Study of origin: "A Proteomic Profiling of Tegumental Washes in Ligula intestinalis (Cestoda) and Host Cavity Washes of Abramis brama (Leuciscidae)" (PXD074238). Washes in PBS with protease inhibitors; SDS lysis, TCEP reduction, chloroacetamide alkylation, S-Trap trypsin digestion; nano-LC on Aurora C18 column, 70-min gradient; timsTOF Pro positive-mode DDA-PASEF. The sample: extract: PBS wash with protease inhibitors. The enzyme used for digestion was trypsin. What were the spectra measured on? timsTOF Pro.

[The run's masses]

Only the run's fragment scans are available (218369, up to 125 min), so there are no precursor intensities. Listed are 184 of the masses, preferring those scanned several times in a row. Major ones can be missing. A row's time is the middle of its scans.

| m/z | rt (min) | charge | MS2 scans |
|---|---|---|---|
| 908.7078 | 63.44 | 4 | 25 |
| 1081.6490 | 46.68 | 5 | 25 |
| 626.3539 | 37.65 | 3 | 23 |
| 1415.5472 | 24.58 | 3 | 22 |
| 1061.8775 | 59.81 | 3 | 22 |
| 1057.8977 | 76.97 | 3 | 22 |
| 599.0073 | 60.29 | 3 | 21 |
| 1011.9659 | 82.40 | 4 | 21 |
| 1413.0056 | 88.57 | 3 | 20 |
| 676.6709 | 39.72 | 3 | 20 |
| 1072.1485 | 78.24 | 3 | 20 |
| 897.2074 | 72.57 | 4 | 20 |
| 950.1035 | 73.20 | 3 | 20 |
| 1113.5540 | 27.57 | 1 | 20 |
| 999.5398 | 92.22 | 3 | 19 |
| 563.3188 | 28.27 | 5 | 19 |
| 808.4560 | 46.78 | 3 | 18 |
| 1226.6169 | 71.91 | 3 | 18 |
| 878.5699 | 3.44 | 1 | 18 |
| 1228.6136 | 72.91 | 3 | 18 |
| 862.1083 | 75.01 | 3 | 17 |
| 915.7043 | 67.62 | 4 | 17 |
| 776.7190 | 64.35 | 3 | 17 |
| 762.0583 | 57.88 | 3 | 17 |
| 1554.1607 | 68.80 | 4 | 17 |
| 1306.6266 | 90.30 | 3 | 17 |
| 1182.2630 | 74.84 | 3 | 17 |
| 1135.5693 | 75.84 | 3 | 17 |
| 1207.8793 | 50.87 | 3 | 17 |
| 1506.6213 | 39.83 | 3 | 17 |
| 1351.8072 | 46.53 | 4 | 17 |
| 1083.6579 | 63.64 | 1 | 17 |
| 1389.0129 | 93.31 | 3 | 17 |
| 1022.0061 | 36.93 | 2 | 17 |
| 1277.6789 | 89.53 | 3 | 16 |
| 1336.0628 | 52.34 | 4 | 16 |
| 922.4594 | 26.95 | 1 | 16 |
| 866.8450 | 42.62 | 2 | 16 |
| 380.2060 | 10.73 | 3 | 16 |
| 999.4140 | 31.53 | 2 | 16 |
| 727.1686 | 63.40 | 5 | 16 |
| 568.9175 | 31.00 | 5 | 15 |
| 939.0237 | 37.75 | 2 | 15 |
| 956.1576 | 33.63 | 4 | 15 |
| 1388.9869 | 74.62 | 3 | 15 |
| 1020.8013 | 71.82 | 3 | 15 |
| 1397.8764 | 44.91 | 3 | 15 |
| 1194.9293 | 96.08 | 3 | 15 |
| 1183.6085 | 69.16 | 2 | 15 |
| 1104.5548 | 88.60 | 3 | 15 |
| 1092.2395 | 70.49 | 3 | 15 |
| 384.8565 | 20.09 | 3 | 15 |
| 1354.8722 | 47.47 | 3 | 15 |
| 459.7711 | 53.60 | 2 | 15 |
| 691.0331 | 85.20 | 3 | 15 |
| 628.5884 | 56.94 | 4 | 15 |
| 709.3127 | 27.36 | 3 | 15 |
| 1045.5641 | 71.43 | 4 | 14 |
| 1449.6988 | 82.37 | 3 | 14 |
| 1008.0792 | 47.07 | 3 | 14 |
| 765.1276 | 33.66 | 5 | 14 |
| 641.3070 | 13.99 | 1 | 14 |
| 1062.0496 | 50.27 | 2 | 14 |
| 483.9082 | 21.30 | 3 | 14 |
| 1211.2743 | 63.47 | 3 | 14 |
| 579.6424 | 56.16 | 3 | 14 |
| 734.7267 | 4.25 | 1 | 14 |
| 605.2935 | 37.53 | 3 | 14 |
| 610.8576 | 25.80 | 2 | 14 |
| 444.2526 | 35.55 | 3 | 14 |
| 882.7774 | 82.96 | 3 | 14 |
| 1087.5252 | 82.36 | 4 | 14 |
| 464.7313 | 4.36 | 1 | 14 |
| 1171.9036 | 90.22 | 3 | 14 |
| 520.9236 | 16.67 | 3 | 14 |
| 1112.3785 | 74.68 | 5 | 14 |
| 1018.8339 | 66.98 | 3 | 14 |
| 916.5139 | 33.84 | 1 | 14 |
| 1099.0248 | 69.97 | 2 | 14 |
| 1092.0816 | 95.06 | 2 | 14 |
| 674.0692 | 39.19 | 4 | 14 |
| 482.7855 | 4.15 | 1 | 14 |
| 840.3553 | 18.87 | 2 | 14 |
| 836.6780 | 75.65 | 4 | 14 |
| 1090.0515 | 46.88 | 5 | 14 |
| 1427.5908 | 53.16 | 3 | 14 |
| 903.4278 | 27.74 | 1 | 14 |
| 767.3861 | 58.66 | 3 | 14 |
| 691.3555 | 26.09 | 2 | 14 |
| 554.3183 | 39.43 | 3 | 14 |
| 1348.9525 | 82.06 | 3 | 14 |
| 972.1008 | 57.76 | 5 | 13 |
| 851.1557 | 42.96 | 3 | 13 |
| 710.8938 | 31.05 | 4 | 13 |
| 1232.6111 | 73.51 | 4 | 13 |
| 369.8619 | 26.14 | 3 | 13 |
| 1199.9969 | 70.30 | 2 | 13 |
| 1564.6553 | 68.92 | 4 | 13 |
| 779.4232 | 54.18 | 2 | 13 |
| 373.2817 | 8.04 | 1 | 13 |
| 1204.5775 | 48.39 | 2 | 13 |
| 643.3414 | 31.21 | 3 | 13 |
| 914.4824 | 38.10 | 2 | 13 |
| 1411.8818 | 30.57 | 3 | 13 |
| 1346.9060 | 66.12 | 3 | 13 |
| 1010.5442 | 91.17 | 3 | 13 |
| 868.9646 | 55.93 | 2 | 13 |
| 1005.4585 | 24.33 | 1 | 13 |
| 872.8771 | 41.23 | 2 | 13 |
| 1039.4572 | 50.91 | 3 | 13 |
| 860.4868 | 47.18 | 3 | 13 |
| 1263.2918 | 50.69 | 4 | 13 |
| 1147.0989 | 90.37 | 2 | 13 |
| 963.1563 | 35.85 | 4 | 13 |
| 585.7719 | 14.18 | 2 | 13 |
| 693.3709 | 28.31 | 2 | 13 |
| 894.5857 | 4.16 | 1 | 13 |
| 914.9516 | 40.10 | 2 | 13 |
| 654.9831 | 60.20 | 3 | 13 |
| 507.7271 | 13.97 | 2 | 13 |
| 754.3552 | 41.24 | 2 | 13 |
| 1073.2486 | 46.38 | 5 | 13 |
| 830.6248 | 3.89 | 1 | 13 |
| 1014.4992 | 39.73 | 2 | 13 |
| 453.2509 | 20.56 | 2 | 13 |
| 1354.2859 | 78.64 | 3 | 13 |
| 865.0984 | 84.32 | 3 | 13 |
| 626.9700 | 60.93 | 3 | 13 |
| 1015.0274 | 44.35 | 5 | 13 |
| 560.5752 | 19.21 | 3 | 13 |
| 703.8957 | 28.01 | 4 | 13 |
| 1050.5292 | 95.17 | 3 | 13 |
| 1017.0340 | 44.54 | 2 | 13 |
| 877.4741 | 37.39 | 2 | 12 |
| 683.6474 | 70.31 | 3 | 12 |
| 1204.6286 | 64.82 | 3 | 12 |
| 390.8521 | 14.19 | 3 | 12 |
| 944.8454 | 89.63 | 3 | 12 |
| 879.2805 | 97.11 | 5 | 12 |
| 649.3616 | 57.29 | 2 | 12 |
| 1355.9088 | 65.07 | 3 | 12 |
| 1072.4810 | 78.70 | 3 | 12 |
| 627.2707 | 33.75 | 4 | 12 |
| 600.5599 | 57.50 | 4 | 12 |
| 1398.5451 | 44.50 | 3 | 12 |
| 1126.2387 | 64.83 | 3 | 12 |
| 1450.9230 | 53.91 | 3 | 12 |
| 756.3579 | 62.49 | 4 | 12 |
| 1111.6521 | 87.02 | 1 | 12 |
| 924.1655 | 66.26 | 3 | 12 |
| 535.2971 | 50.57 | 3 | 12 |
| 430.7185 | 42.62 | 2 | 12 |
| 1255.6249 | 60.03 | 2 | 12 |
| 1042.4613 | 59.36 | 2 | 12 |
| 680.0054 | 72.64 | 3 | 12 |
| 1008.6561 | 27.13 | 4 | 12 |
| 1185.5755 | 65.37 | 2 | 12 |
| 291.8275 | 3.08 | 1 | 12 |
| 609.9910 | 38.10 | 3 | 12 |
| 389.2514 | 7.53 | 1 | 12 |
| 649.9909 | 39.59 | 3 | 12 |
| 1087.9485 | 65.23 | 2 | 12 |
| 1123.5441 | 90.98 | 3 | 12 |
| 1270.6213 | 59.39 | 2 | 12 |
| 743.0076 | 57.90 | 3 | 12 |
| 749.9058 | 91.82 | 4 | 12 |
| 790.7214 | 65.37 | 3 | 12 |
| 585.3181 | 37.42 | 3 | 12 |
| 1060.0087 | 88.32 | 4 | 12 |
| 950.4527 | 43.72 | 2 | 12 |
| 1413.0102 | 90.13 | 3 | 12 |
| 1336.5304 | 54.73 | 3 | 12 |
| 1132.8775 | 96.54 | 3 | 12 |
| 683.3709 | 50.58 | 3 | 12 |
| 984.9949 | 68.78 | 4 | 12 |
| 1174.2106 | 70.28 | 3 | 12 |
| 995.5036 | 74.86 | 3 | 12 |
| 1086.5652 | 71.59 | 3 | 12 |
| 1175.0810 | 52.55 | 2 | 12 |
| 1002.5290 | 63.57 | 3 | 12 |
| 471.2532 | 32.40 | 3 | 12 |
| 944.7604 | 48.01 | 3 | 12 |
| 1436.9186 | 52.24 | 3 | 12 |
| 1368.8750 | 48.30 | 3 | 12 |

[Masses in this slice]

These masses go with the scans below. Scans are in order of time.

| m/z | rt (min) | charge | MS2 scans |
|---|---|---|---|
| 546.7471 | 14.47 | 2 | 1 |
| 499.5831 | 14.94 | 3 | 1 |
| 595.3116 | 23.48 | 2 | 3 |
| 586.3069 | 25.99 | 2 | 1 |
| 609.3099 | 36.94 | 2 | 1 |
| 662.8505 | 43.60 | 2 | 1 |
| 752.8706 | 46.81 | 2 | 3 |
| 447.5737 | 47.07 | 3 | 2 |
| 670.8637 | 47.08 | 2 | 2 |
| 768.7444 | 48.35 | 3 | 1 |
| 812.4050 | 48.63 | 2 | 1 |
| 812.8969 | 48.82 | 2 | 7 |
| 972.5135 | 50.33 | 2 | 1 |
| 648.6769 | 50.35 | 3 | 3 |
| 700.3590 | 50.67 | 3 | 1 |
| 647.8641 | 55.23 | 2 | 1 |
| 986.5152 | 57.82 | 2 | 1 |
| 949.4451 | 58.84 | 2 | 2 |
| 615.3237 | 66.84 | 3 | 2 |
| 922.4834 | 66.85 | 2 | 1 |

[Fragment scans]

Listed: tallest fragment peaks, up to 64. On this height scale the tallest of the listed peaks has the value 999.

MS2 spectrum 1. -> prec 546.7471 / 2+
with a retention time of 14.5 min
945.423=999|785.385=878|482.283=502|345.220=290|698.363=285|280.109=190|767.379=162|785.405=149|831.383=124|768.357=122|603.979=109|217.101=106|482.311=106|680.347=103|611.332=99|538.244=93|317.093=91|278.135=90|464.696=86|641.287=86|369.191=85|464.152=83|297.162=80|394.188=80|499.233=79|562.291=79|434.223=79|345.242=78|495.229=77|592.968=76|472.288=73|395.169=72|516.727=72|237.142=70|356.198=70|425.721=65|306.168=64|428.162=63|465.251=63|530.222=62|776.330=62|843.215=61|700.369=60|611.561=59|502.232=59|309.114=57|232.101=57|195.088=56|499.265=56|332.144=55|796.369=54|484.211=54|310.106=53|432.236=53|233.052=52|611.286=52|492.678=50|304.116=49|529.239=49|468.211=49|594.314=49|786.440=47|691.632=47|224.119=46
Peaks accounted for: 345.22 [y3 +GIR], 482.28 [y4 +H], 611.33 [y5 +E], 306.17 [y5++], 698.36 [y6 +S], 785.39 [y7 +S], 945.42 [y8 +C[Carbamidomethyl]], 465.25 [y4-NH3], 297.16 [y5-H2O++], 680.35 [y6-H2O], 767.38 [y7-H2O], 768.36 [y7-NH3], 464.70 [y8-NH3++], 464.15 [b4-H2O], 280.11 [a2], 538.24 [prec-NH3++], 195.09 [internal-HG], 304.12 [internal-SSE]
Ranked matches:
- FC[Carbamidomethyl]SSEHGIR, probability 0.99

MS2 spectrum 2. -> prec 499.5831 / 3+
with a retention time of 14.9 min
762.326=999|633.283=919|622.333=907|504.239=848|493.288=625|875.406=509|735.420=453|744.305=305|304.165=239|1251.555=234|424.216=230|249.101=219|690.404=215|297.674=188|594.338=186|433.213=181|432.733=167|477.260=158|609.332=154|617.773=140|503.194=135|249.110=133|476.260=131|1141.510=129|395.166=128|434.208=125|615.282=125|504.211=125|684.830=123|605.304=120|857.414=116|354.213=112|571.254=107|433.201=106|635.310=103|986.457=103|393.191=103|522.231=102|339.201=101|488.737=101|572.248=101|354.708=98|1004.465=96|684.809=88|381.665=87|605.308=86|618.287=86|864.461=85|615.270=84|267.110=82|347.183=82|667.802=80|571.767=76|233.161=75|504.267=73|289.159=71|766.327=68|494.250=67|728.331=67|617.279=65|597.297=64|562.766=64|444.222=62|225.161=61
Peaks accounted for: 304.17 [y2 +ER], 433.20 [y3 +E], 504.24 [y4 +A], 633.28 [y5 +E], 762.33 [y6 +E], 381.67 [y6++], 875.41 [y7 +L], 1004.47 [y8 +E], 1141.51 [y9 +H], 571.25 [y9++], 684.83 [y11++ +VQ], 493.29 [b4], 622.33 [b5 +E], 735.42 [b6 +L], 864.46 [b7 +E], 432.73 [b7++], 597.30 [b10++ +EAE], 615.27 [y5-H2O], 744.31 [y6-H2O], 857.41 [y7-H2O], 986.46 [y8-H2O], 1251.56 [y10-H2O], 339.20 [b3-NH3], 476.26 [b4-NH3], 605.30 [b5-NH3], 424.22 [b7-NH3++], 488.74 [b8-NH3++], 594.34 [a5], 267.11 [internal-HE], 395.17 [internal-QHE]
Ranked matches:
- KVQHELEEAEER, probability 0.99

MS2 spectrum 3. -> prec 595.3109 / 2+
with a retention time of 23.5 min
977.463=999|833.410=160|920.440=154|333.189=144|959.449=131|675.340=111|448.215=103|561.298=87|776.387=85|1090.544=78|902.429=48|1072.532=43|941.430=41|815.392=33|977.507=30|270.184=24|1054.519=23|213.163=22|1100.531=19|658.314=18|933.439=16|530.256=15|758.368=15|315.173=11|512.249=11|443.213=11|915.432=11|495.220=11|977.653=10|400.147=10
Peaks accounted for: 333.19 [y3 +SAR], 448.22 [y4 +D], 561.30 [y5 +L], 675.34 [y6 +N], 776.39 [y7 +T], 833.41 [y8 +G], 920.44 [y9 +S], 977.46 [y10 +G], 1090.54 [y11 +I], 270.18 [b3 +VIG], 315.17 [y3-H2O], 658.31 [y6-NH3], 815.39 [y8-H2O], 902.43 [y9-H2O], 959.45 [y10-H2O], 1072.53 [y11-H2O]
Ranked matches:
- VIGSGTNLDSAR, probability 0.99

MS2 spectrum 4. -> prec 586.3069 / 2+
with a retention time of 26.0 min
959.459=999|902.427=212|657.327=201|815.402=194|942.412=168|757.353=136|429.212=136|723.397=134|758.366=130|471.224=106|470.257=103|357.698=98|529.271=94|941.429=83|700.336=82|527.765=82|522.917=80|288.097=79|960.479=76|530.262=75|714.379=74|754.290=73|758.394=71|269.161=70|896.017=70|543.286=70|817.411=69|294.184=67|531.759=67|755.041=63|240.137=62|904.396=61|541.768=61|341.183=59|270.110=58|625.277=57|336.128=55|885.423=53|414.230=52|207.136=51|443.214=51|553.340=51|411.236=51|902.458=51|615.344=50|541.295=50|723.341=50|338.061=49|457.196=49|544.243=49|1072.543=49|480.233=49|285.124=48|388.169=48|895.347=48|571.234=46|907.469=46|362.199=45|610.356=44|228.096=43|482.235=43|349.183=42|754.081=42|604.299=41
Against scan 3, this peptide measures about 18.01 Da lighter. Shifted by that mass: scan 3's y5 to 543.29, y6 to 657.33, y7 to 758.37, y8 to 815.40, y9 to 902.43.
Peaks accounted for: 543.29 [y5], 657.33 [y6 +N], 758.37 [y7 +T], 815.40 [y8 +G], 902.43 [y9 +S], 959.46 [y10 +G], 480.23 [y10++], 1072.54 [y11 +I], 414.23 [b5], 885.42 [y9-NH3], 443.21 [y9-NH3++], 941.43 [y10-H2O], 942.41 [y10-NH3], 471.22 [y10-H2O++], 527.77 [y11-H2O++]
Ranked matches:
- VIGSGTNLD[Dehydrated]SAR, probability 0.55
- VIGSGTNLDS[Dehydrated]AR, probability 0.30
The doubt is over which residue is modified.

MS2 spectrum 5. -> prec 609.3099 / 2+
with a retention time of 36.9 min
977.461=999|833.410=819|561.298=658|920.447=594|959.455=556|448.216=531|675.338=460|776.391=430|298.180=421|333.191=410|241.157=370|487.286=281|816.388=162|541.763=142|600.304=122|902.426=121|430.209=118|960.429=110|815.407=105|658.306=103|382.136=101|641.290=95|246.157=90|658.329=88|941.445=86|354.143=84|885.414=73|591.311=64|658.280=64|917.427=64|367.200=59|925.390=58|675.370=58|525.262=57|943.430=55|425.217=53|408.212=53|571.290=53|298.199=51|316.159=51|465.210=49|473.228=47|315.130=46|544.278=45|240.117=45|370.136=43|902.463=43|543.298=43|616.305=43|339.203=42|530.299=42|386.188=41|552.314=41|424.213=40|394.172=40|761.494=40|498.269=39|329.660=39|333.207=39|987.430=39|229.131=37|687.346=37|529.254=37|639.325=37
Against scan 3, the neutral mass is about 28.00 Da heavier. Recurring here: scan 3's y3, y4, y5, y6, y7, y8, y9 and y10. Shifted by that mass: that scan's b3 to 298.18.
Peaks accounted for: 246.16 [y2 +AR], 333.19 [y3 +S], 448.22 [y4 +D], 561.30 [y5 +L], 675.34 [y6 +N], 776.39 [y7 +T], 833.41 [y8 +G], 920.45 [y9 +S], 977.46 [y10 +G], 241.16 [b2 +[Formyl]-VI], 298.18 [b3 +G], 885.41 [b9], 229.13 [y2-NH3], 316.16 [y3-NH3], 430.21 [y4-H2O], 543.30 [y5-H2O], 544.28 [y5-NH3], 658.31 [y6-NH3], 329.66 [y6-NH3++], 815.41 [y8-H2O], 816.39 [y8-NH3], 408.21 [y8-H2O++], 902.43 [y9-H2O], 959.46 [y10-H2O], 960.43 [y10-NH3], 367.20 [b4-H2O], 424.21 [b5-H2O], 525.26 [b6-H2O], 600.30 [prec-H2O++]
Ranked matches:
- [Formyl]-VIGSGTNLDSAR, probability 0.90

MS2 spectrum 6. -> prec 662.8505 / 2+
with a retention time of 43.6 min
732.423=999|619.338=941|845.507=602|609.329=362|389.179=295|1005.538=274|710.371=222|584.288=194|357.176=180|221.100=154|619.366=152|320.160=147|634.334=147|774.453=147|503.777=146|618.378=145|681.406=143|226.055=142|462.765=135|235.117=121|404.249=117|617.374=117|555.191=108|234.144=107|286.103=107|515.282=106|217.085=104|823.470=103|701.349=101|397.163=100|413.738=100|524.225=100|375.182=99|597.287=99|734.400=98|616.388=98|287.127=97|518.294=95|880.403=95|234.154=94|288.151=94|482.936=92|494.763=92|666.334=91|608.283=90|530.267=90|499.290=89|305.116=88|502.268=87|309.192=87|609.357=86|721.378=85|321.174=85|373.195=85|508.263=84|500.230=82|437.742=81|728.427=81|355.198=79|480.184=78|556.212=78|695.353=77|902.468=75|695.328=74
Peaks accounted for: 234.14 [y2 +SK], 404.25 [y4 +VA], 518.29 [y5 +N], 619.34 [y6 +T], 732.42 [y7 +I], 845.51 [y8 +I], 1005.54 [y9 +C[Carbamidomethyl]], 634.33 [y11++ +YV], 320.16 [b3 +GYV], 494.76 [y9-NH3++]
Ranked matches:
- GYVC[Carbamidomethyl]IITNVASK, probability 0.99

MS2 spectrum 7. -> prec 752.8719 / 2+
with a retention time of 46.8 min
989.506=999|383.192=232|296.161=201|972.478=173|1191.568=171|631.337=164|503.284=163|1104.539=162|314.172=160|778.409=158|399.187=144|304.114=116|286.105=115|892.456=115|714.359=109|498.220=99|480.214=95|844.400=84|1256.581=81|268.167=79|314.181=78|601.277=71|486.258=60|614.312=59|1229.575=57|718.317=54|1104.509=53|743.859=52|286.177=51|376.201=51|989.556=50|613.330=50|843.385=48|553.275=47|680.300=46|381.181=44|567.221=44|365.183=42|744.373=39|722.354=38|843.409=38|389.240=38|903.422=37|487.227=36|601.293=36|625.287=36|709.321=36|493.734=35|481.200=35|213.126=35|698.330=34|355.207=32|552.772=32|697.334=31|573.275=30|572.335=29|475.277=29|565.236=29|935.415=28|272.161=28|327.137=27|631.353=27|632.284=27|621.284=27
Peaks accounted for: 389.24 [y3 +LEK], 503.28 [y4 +N], 631.34 [y5 +Q], 778.41 [y6 +F], 892.46 [y7 +N], 989.51 [y8 +P], 1104.54 [y9 +D], 552.77 [y9++], 1191.57 [y10 +S], 213.13 [b2 +[Acetyl]-GL], 314.17 [b3 +T], 1229.58 [b11], 486.26 [y4-NH3], 613.33 [y5-H2O], 614.31 [y5-NH3], 972.48 [y8-NH3], 296.16 [b3-H2O], 383.19 [b4-H2O], 498.22 [b5-H2O], 709.32 [b7-H2O], 286.18 [a3], 743.86 [prec-H2O++], 286.11 [internal-TSD-H2O], 304.11 [internal-TSD], 601.28 [internal-PNFQN], 714.36 [internal-PNFQNL]
Ranked matches:
- [Acetyl]-GLTSDPNFQNLEK, probability 0.99

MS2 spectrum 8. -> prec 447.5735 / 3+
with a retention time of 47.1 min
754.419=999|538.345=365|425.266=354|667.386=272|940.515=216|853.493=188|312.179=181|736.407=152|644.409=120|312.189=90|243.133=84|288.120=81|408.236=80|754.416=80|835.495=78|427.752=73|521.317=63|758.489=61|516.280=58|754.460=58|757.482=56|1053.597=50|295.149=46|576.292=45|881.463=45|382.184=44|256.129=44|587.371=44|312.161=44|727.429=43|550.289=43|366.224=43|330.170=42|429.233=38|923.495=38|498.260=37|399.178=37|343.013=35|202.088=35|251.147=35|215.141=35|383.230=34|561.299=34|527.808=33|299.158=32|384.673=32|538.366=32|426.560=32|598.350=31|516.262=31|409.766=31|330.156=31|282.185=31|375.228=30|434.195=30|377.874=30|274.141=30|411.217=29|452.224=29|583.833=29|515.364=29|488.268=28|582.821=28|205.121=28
Peaks accounted for: 312.18 [y2 +HR], 425.27 [y3 +L], 538.35 [y4 +L], 667.39 [y5 +E], 754.42 [y6 +S], 853.49 [y7 +V], 940.52 [y8 +S], 1053.60 [y9 +L], 288.12 [b3 +SAE], 295.15 [y2-NH3], 408.24 [y3-NH3], 521.32 [y4-NH3], 736.41 [y6-H2O], 923.50 [y8-NH3], 582.82 [y10-H2O++], 215.14 [internal-EL-CO], 243.13 [internal-EL], 256.13 [internal-SVS-H2O], 274.14 [internal-SVS], 429.23 [internal-ELSV]
Ranked matches:
- SAELSVSELLHR, probability 0.99

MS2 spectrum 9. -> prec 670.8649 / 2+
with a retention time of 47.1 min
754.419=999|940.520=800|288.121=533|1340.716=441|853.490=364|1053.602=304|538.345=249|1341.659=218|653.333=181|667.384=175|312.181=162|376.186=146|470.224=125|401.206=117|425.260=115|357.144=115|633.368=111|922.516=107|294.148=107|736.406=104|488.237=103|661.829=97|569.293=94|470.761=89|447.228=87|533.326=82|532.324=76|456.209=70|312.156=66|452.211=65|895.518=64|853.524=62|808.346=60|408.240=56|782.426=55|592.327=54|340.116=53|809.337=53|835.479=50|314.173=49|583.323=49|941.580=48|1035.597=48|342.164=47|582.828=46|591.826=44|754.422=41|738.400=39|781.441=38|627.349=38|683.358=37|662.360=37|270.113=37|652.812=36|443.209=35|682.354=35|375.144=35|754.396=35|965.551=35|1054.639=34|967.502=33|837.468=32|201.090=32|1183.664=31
The same neutral mass as scan 8, in a different charge state and at about the same time. The peaks in common include that scan's y2, y3, y4, y5, y6, y7, y8 and y9.
Peaks accounted for: 312.18 [y2 +HR], 425.26 [y3 +L], 538.35 [y4 +L], 667.38 [y5 +E], 754.42 [y6 +S], 853.49 [y7 +V], 940.52 [y8 +S], 470.76 [y8++], 1053.60 [y9 +L], 591.83 [y10++ +E], 627.35 [y11++ +A], 288.12 [b3 +SAE], 401.21 [b4 +L], 488.24 [b5 +S], 408.24 [y3-NH3], 736.41 [y6-H2O], 835.48 [y7-H2O], 922.52 [y8-H2O], 1035.60 [y9-H2O], 582.83 [y10-H2O++], 583.32 [y10-NH3++], 270.11 [b3-H2O], 470.22 [b5-H2O], 569.29 [b6-H2O], 662.36 [prec-NH3++], 1340.72 [prec], 314.17 [internal-AEL], 592.33 [y10++ M+1]
Ranked matches:
- SAELSVSELLHR, probability 0.99

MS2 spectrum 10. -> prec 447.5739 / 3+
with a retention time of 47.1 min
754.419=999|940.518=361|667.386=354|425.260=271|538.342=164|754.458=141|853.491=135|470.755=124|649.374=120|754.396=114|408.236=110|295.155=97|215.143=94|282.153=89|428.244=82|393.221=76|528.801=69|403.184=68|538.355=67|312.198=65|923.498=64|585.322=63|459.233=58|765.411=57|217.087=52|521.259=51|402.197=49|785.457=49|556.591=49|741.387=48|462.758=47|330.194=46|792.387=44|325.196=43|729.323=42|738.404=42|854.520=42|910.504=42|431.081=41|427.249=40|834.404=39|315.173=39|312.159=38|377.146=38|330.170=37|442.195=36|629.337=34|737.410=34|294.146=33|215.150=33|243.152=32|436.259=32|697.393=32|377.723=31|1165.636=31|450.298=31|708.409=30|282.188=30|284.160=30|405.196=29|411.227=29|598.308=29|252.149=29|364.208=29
The same precursor as scan 8 and at about the same time. Shared peaks include scan 8's y3, y4, y5, y6, y7 and y8.
Peaks accounted for: 425.26 [y3 +LHR], 538.34 [y4 +L], 667.39 [y5 +E], 754.42 [y6 +S], 853.49 [y7 +V], 427.25 [y7++], 940.52 [y8 +S], 470.76 [y8++], 295.16 [y2-NH3], 408.24 [y3-NH3], 649.37 [y5-H2O], 325.20 [y5-H2O++], 923.50 [y8-NH3], 1165.64 [y10-NH3], 403.18 [internal-SVSE]
Ranked matches:
- SAELSVSELLHR, probability 0.99

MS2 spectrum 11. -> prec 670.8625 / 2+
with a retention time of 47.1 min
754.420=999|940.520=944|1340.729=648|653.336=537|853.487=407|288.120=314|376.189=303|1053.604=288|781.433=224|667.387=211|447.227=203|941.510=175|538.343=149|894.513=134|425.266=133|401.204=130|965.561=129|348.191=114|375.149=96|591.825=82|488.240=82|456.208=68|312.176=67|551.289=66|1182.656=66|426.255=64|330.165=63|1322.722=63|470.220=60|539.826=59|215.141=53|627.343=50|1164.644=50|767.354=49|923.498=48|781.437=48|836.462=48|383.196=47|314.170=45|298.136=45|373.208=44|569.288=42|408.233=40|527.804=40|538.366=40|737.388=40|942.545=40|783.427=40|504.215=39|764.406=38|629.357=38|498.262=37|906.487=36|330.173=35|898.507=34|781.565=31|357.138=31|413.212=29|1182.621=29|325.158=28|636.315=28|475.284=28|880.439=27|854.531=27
Same precursor as scan 9 and at about the same time. Recurring here: scan 9's y4, y5, y6, y7, y8, y9, y10++ and y11++.
Peaks accounted for: 312.18 [y2 +HR], 425.27 [y3 +L], 538.34 [y4 +L], 667.39 [y5 +E], 754.42 [y6 +S], 853.49 [y7 +V], 940.52 [y8 +S], 1053.60 [y9 +L], 1182.66 [y10 +E], 591.83 [y10++], 627.34 [y11++ +A], 288.12 [b3 +SAE], 401.20 [b4 +L], 488.24 [b5 +S], 408.23 [y3-NH3], 737.39 [y6-NH3], 836.46 [y7-NH3], 923.50 [y8-NH3], 1164.64 [y10-H2O], 383.20 [b4-H2O], 470.22 [b5-H2O], 569.29 [b6-H2O], 373.21 [a4], 314.17 [internal-AEL], 330.17 [internal-ELS]
Ranked matches:
- SAELSVSELLHR, probability 0.99

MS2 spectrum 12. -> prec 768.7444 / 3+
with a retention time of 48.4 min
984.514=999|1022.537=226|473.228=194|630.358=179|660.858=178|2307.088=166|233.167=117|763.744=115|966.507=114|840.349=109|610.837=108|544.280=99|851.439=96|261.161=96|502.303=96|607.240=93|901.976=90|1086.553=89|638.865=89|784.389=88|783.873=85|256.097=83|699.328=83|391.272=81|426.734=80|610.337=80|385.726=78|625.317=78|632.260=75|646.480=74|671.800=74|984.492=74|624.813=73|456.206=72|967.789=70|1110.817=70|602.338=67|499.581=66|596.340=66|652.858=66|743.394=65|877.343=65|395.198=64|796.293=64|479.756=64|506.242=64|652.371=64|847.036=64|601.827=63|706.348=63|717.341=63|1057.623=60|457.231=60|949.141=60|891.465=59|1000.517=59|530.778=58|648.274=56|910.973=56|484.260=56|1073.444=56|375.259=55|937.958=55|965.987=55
Peaks accounted for: 630.36 [y5], 984.51 [y8 +PEQ], 624.81 [y10++ +YT], 851.44 [y14++], 901.98 [y15++ +T], 965.99 [y16++ +Q], 1022.54 [y17++ +I], 261.16 [b2 +LF], 502.30 [b4 +IQ], 610.34 [b10++], 660.86 [b11++ +T], 966.51 [y8-H2O], 601.83 [b10-NH3++], 233.17 [a2], 456.21 [internal-TPEQ], 610.84 [b10++ M+1], 625.32 [y10++ M+1]
Ranked matches:
- LFIQTDKPLYTPEQEVQVR, probability 0.90

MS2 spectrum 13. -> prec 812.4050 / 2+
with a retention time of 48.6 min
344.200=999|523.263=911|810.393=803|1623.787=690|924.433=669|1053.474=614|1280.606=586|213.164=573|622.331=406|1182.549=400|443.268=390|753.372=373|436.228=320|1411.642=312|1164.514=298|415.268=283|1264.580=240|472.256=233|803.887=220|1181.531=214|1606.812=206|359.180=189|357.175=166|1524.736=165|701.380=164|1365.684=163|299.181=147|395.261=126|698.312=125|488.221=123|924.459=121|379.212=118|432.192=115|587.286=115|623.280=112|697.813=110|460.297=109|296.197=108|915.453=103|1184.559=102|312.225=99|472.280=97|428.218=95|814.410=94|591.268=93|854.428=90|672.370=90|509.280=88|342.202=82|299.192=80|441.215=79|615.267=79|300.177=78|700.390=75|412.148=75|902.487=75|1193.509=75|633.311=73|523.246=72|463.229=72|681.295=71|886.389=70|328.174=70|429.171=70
Peaks accounted for: 379.21 [y3 +FGR], 436.23 [y4 +G], 523.26 [y5 +S], 622.33 [y6 +V], 213.16 [b2 +VL], 344.20 [b3 +M], 472.26 [b4 +Q], 698.31 [b6-NH3]
Ranked matches:
- VLMQQDDGLVSGFGR isolated at M+2, probability 0.98

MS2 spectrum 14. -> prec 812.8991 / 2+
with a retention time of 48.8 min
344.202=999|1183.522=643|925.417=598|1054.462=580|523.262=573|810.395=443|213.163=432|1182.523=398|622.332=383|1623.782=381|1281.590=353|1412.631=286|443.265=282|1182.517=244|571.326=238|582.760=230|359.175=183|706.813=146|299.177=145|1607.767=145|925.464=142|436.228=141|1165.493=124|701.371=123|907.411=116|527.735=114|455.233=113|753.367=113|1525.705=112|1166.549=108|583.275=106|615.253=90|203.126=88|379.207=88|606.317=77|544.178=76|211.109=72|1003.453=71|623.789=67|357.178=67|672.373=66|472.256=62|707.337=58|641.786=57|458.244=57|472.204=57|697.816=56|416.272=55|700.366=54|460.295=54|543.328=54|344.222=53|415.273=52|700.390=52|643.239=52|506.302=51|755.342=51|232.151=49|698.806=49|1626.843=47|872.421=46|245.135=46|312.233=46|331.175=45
Peaks accounted for: 379.21 [y3 +FGR], 436.23 [y4 +G], 523.26 [y5 +S], 622.33 [y6 +V], 213.16 [b2 +VL], 344.20 [b3 +M], 472.26 [b4 +Q], 753.37 [y14-NH3++], 455.23 [b4-NH3]
Ranked matches:
- VLMQQDDGLVSGFGR isolated at M+3, probability 0.45
- VLMQQ[Deamidated]DDGLVSGFGR isolated at M+2, probability 0.45
- VLMQ[Deamidated]QDDGLVSGFGR isolated at M+2, probability 0.05
The 1 Da shift has two readings: isotope or deamidation.

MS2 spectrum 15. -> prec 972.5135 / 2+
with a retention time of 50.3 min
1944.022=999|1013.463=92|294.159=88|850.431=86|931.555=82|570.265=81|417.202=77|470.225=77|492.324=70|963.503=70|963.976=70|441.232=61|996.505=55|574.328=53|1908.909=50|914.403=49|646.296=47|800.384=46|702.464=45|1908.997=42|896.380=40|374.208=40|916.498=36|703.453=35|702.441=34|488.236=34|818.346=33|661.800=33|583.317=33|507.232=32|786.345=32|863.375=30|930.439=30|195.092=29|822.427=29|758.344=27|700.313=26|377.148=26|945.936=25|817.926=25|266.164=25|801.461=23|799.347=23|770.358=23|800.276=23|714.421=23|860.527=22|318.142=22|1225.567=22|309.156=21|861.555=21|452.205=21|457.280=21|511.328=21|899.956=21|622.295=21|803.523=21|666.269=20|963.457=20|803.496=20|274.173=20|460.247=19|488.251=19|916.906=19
Peaks accounted for: 492.32 [y4], 702.46 [y6 +PI], 803.50 [y7 +T], 860.53 [y8 +G], 931.56 [y9 +A], 294.16 [b3 +GHV], 441.23 [b4 +F], 570.27 [b5 +E], 786.35 [b7 +ES], 914.40 [b8 +Q], 1013.46 [b9 +V], 507.23 [b9++], 800.38 [b15++], 457.28 [y9-H2O++], 896.38 [b8-H2O], 1225.57 [b12-NH3], 661.80 [b13-NH3++], 266.16 [a3], 758.34 [a7], 963.50 [prec-H2O++], 1944.02 [prec]
Ranked matches:
- GHVFEESQVAGTPIFVVK, probability 0.99

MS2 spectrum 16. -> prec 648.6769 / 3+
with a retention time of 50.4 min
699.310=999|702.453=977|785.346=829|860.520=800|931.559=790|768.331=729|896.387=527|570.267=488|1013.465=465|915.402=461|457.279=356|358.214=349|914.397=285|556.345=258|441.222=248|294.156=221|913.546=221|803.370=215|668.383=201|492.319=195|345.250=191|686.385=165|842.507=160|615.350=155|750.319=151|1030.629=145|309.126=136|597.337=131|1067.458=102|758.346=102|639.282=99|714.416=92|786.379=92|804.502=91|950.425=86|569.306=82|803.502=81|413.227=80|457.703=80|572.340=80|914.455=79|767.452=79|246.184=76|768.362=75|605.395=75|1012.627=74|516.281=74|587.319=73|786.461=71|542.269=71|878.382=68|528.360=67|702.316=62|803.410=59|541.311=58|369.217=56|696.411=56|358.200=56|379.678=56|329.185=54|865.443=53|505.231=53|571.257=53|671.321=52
Same neutral mass as scan 15, at another charge and at about the same time. Shared peaks include that scan's b5, b8, b9, y4, y6, y7, y8 and y9.
Peaks accounted for: 246.18 [y2 +VK], 345.25 [y3 +V], 492.32 [y4 +F], 605.40 [y5 +I], 702.45 [y6 +P], 803.50 [y7 +T], 860.52 [y8 +G], 931.56 [y9 +A], 1030.63 [y10 +V], 294.16 [b3 +GHV], 441.22 [b4 +F], 570.27 [b5 +E], 699.31 [b6 +E], 914.40 [b8 +SQ], 457.70 [b8++], 1013.47 [b9 +V], 842.51 [y8-H2O], 913.55 [y9-H2O], 457.28 [y9-H2O++], 1012.63 [y10-H2O], 768.33 [b7-H2O], 896.39 [b8-H2O], 413.23 [a4], 542.27 [a5], 358.21 [internal-PIF], 505.23 [internal-VFEE], 556.35 [internal-PIFVV]
Ranked matches:
- GHVFEESQVAGTPIFVVK, probability 0.99

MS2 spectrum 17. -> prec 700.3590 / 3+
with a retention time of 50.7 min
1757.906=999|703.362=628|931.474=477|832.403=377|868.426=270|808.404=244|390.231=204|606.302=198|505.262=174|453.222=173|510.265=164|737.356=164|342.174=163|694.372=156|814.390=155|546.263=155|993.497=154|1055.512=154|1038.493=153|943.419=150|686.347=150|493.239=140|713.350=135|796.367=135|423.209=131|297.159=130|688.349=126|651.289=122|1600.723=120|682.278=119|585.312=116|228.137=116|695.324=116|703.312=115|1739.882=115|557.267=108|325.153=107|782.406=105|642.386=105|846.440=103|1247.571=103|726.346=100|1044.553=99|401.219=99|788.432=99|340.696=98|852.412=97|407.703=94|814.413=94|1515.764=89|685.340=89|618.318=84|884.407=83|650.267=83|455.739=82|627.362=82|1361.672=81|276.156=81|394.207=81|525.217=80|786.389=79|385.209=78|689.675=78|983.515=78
Peaks accounted for: no ion series assigned
Ranked matches: not identified

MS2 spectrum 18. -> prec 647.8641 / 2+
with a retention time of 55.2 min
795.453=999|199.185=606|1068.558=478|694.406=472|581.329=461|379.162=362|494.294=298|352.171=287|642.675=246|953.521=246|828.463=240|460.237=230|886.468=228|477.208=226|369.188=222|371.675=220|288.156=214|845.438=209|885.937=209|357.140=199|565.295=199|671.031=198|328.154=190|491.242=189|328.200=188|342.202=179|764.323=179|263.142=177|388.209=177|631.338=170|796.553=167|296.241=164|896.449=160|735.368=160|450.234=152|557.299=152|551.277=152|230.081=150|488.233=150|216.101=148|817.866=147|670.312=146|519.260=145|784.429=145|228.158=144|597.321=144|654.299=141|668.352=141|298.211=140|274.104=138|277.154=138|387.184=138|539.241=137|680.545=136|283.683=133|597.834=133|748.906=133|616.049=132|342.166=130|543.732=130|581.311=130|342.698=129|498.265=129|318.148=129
Peaks accounted for: 494.29 [y4], 581.33 [y5 +S], 694.41 [y6 +L], 795.45 [y7 +T], 953.52 [y9 +GT], 1068.56 [y10 +D], 342.20 [b3 +LLD], 277.15 [y2-NH3], 288.16 [internal-STV], 387.18 [internal-LDGT]
Ranked matches:
- LLDGTTLSTVFK, probability 0.99

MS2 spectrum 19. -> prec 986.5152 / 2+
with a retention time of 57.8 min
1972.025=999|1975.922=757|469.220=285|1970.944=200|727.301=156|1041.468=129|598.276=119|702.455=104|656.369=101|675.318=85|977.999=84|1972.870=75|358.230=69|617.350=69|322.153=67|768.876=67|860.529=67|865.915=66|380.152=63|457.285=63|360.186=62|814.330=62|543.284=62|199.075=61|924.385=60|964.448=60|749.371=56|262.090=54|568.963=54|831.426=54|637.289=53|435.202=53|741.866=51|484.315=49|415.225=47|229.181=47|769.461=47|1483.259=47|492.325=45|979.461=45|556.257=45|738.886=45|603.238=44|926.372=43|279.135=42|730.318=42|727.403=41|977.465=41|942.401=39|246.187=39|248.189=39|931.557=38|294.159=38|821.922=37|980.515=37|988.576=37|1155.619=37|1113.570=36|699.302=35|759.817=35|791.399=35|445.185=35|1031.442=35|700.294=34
Compared with scan 15, this peptide measures about 28.00 Da heavier. Recurring here: that scan's y4, y6, y8 and y9. Shifted by that mass: that scan's b3 to 322.15, b7 to 814.33, b8 to 942.40, b9 to 1041.47.
Peaks accounted for: 492.33 [y4], 702.46 [y6 +PI], 860.53 [y8 +GT], 931.56 [y9 +A], 322.15 [b3 +[Formyl]-GHV], 469.22 [b4 +F], 727.30 [b6 +EE], 814.33 [b7 +S], 942.40 [b8 +Q], 1041.47 [b9 +V], 457.29 [y9-H2O++], 924.39 [b8-H2O], 675.32 [b13-H2O++], 294.16 [a3], 978.00 [prec-NH3++], 1972.03 [prec]
Ranked matches:
- [Formyl]-GHVFEESQVAGTPIFVVK, probability 0.85

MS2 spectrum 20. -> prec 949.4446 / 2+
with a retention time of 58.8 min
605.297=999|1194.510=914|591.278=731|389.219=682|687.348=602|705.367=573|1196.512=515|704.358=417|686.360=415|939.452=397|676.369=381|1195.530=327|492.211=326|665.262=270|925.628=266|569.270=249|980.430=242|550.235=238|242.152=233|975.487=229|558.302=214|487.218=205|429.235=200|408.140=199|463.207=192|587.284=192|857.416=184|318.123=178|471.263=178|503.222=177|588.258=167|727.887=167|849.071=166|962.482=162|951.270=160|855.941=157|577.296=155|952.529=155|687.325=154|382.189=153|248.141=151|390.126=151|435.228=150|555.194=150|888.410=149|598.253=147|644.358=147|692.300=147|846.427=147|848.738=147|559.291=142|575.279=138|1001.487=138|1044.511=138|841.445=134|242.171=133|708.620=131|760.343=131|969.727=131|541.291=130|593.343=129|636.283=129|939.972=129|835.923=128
Peaks accounted for: 463.21 [y3 +QC[Carbamidomethyl]R], 550.24 [y4 +S], 665.26 [y5 +S[Formyl]], 1194.51 [y10], 242.15 [b2 +LQ], 389.22 [b3 +F], 605.30 [b5 +TD], 704.36 [b6 +V], 318.12 [y2-NH3], 587.28 [b5-H2O], 588.26 [b5-NH3], 686.36 [b6-H2O], 687.33 [b6-NH3], 577.30 [a5]
Ranked matches:
- LQFTDVPGDIFS[Formyl]SQC[Carbamidomethyl]R, probability 0.35

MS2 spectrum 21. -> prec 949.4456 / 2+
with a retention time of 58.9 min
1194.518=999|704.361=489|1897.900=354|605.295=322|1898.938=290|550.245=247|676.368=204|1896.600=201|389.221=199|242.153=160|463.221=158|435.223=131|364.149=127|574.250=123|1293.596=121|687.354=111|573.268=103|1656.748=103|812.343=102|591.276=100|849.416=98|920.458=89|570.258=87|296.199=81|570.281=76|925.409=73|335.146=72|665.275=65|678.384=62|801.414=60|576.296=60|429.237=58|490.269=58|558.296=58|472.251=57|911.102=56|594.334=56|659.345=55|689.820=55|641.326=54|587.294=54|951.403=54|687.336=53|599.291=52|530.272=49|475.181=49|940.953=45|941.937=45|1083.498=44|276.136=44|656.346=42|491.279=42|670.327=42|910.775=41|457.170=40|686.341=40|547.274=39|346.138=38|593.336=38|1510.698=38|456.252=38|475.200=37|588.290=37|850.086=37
Peaks accounted for: 335.15 [y2 +C[Carbamidomethyl]R], 550.25 [y4 +SQ], 665.28 [y5 +S[Formyl]], 812.34 [y6 +F], 925.41 [y7 +I], 1194.52 [y10 +PGD], 1293.60 [y11 +V], 1656.75 [y14 +FTD], 242.15 [b2 +LQ], 389.22 [b3 +F], 490.27 [b4 +T], 605.30 [b5 +D], 704.36 [b6 +V], 801.41 [b7 +P], 472.25 [b4-H2O], 587.29 [b5-H2O], 686.34 [b6-H2O], 687.34 [b6-NH3], 676.37 [a6], 276.14 [internal-QF], 364.15 [internal-FTD], 463.22 [internal-FTDV]
Ranked matches:
- LQFTDVPGDIFS[Formyl]SQC[Carbamidomethyl]R, probability 0.85

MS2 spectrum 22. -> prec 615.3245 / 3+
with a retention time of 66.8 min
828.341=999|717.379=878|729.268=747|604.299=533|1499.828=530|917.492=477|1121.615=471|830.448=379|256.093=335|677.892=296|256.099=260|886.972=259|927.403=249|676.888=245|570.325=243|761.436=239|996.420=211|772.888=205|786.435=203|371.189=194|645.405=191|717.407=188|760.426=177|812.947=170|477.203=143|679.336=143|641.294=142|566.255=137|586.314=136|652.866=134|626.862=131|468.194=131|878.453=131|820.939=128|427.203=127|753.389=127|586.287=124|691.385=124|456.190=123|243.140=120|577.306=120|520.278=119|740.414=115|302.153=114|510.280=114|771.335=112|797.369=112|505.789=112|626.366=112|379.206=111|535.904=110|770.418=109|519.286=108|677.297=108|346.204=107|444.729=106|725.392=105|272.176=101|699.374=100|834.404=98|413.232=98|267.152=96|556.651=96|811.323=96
Peaks accounted for: 272.18 [y2 +PR], 645.41 [y5 +FLI], 760.43 [y6 +D], 505.79 [y8++ +HL], 626.37 [y10++ +LQ], 676.89 [y11++ +T], 1499.83 [y12 +F], 886.97 [y15++ +DSA], 834.40 [b8], 1121.62 [y9-NH3], 820.94 [y14-NH3++], 878.45 [y15-NH3++], 256.09 [b3-H2O], 379.21 [internal-LQH], 626.86 [y10++ M+1]
Ranked matches:
- ADSAFTLQHLDFLIPR, probability 0.99

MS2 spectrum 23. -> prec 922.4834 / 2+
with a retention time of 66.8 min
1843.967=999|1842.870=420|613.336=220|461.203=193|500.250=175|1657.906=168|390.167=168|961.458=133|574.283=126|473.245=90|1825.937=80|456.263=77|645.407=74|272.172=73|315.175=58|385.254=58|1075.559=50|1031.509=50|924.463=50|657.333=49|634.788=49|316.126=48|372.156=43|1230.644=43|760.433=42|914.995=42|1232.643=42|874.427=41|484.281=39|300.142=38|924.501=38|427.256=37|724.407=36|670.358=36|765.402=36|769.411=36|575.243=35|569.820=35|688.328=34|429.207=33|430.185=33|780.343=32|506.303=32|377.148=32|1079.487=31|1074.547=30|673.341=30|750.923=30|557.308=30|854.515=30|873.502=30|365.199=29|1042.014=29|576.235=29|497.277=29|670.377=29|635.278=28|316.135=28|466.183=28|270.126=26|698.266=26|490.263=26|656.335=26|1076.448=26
Same neutral mass as scan 22, in a different charge state and at about the same time. Shared peaks include that scan's y2, y5 and y6.
Peaks accounted for: 272.17 [y2 +PR], 385.25 [y3 +I], 645.41 [y5 +FL], 760.43 [y6 +D], 569.82 [y9++ +QHL], 1657.91 [y14], 497.28 [y8-NH3++], 575.24 [b6-H2O], 688.33 [b7-H2O], 1843.97 [prec]
Ranked matches:
- ADSAFTLQHLDFLIPR, probability 0.90

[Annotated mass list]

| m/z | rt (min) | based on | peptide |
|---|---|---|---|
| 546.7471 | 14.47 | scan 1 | FC[Carbamidomethyl]SSEHGIR |
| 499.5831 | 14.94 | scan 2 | KVQHELEEAEER |
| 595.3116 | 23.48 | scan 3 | VIGSGTNLDSAR |
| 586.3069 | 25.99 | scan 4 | VIGSGTNLD[Dehydrated]SAR (site uncertain) |
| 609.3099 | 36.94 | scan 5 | [Formyl]-VIGSGTNLDSAR |
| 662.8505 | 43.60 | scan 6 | GYVC[Carbamidomethyl]IITNVASK |
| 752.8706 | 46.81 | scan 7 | [Acetyl]-GLTSDPNFQNLEK |
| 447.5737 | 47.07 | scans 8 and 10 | SAELSVSELLHR |
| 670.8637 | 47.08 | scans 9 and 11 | SAELSVSELLHR |
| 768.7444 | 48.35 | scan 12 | LFIQTDKPLYTPEQEVQVR |
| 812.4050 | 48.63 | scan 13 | VLMQQDDGLVSGFGR isolated at M+2 |
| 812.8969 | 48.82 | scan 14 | VLMQQDDGLVSGFGR isolated at M+3 (uncertain) |
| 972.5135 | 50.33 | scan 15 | GHVFEESQVAGTPIFVVK |
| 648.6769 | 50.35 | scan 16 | GHVFEESQVAGTPIFVVK |
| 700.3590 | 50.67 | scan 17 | unassigned |
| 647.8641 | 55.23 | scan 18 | LLDGTTLSTVFK |
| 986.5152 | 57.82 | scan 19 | [Formyl]-GHVFEESQVAGTPIFVVK |
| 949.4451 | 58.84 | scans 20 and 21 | LQFTDVPGDIFS[Formyl]SQC[Carbamidomethyl]R |
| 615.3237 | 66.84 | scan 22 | ADSAFTLQHLDFLIPR |
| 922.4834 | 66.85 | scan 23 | ADSAFTLQHLDFLIPR |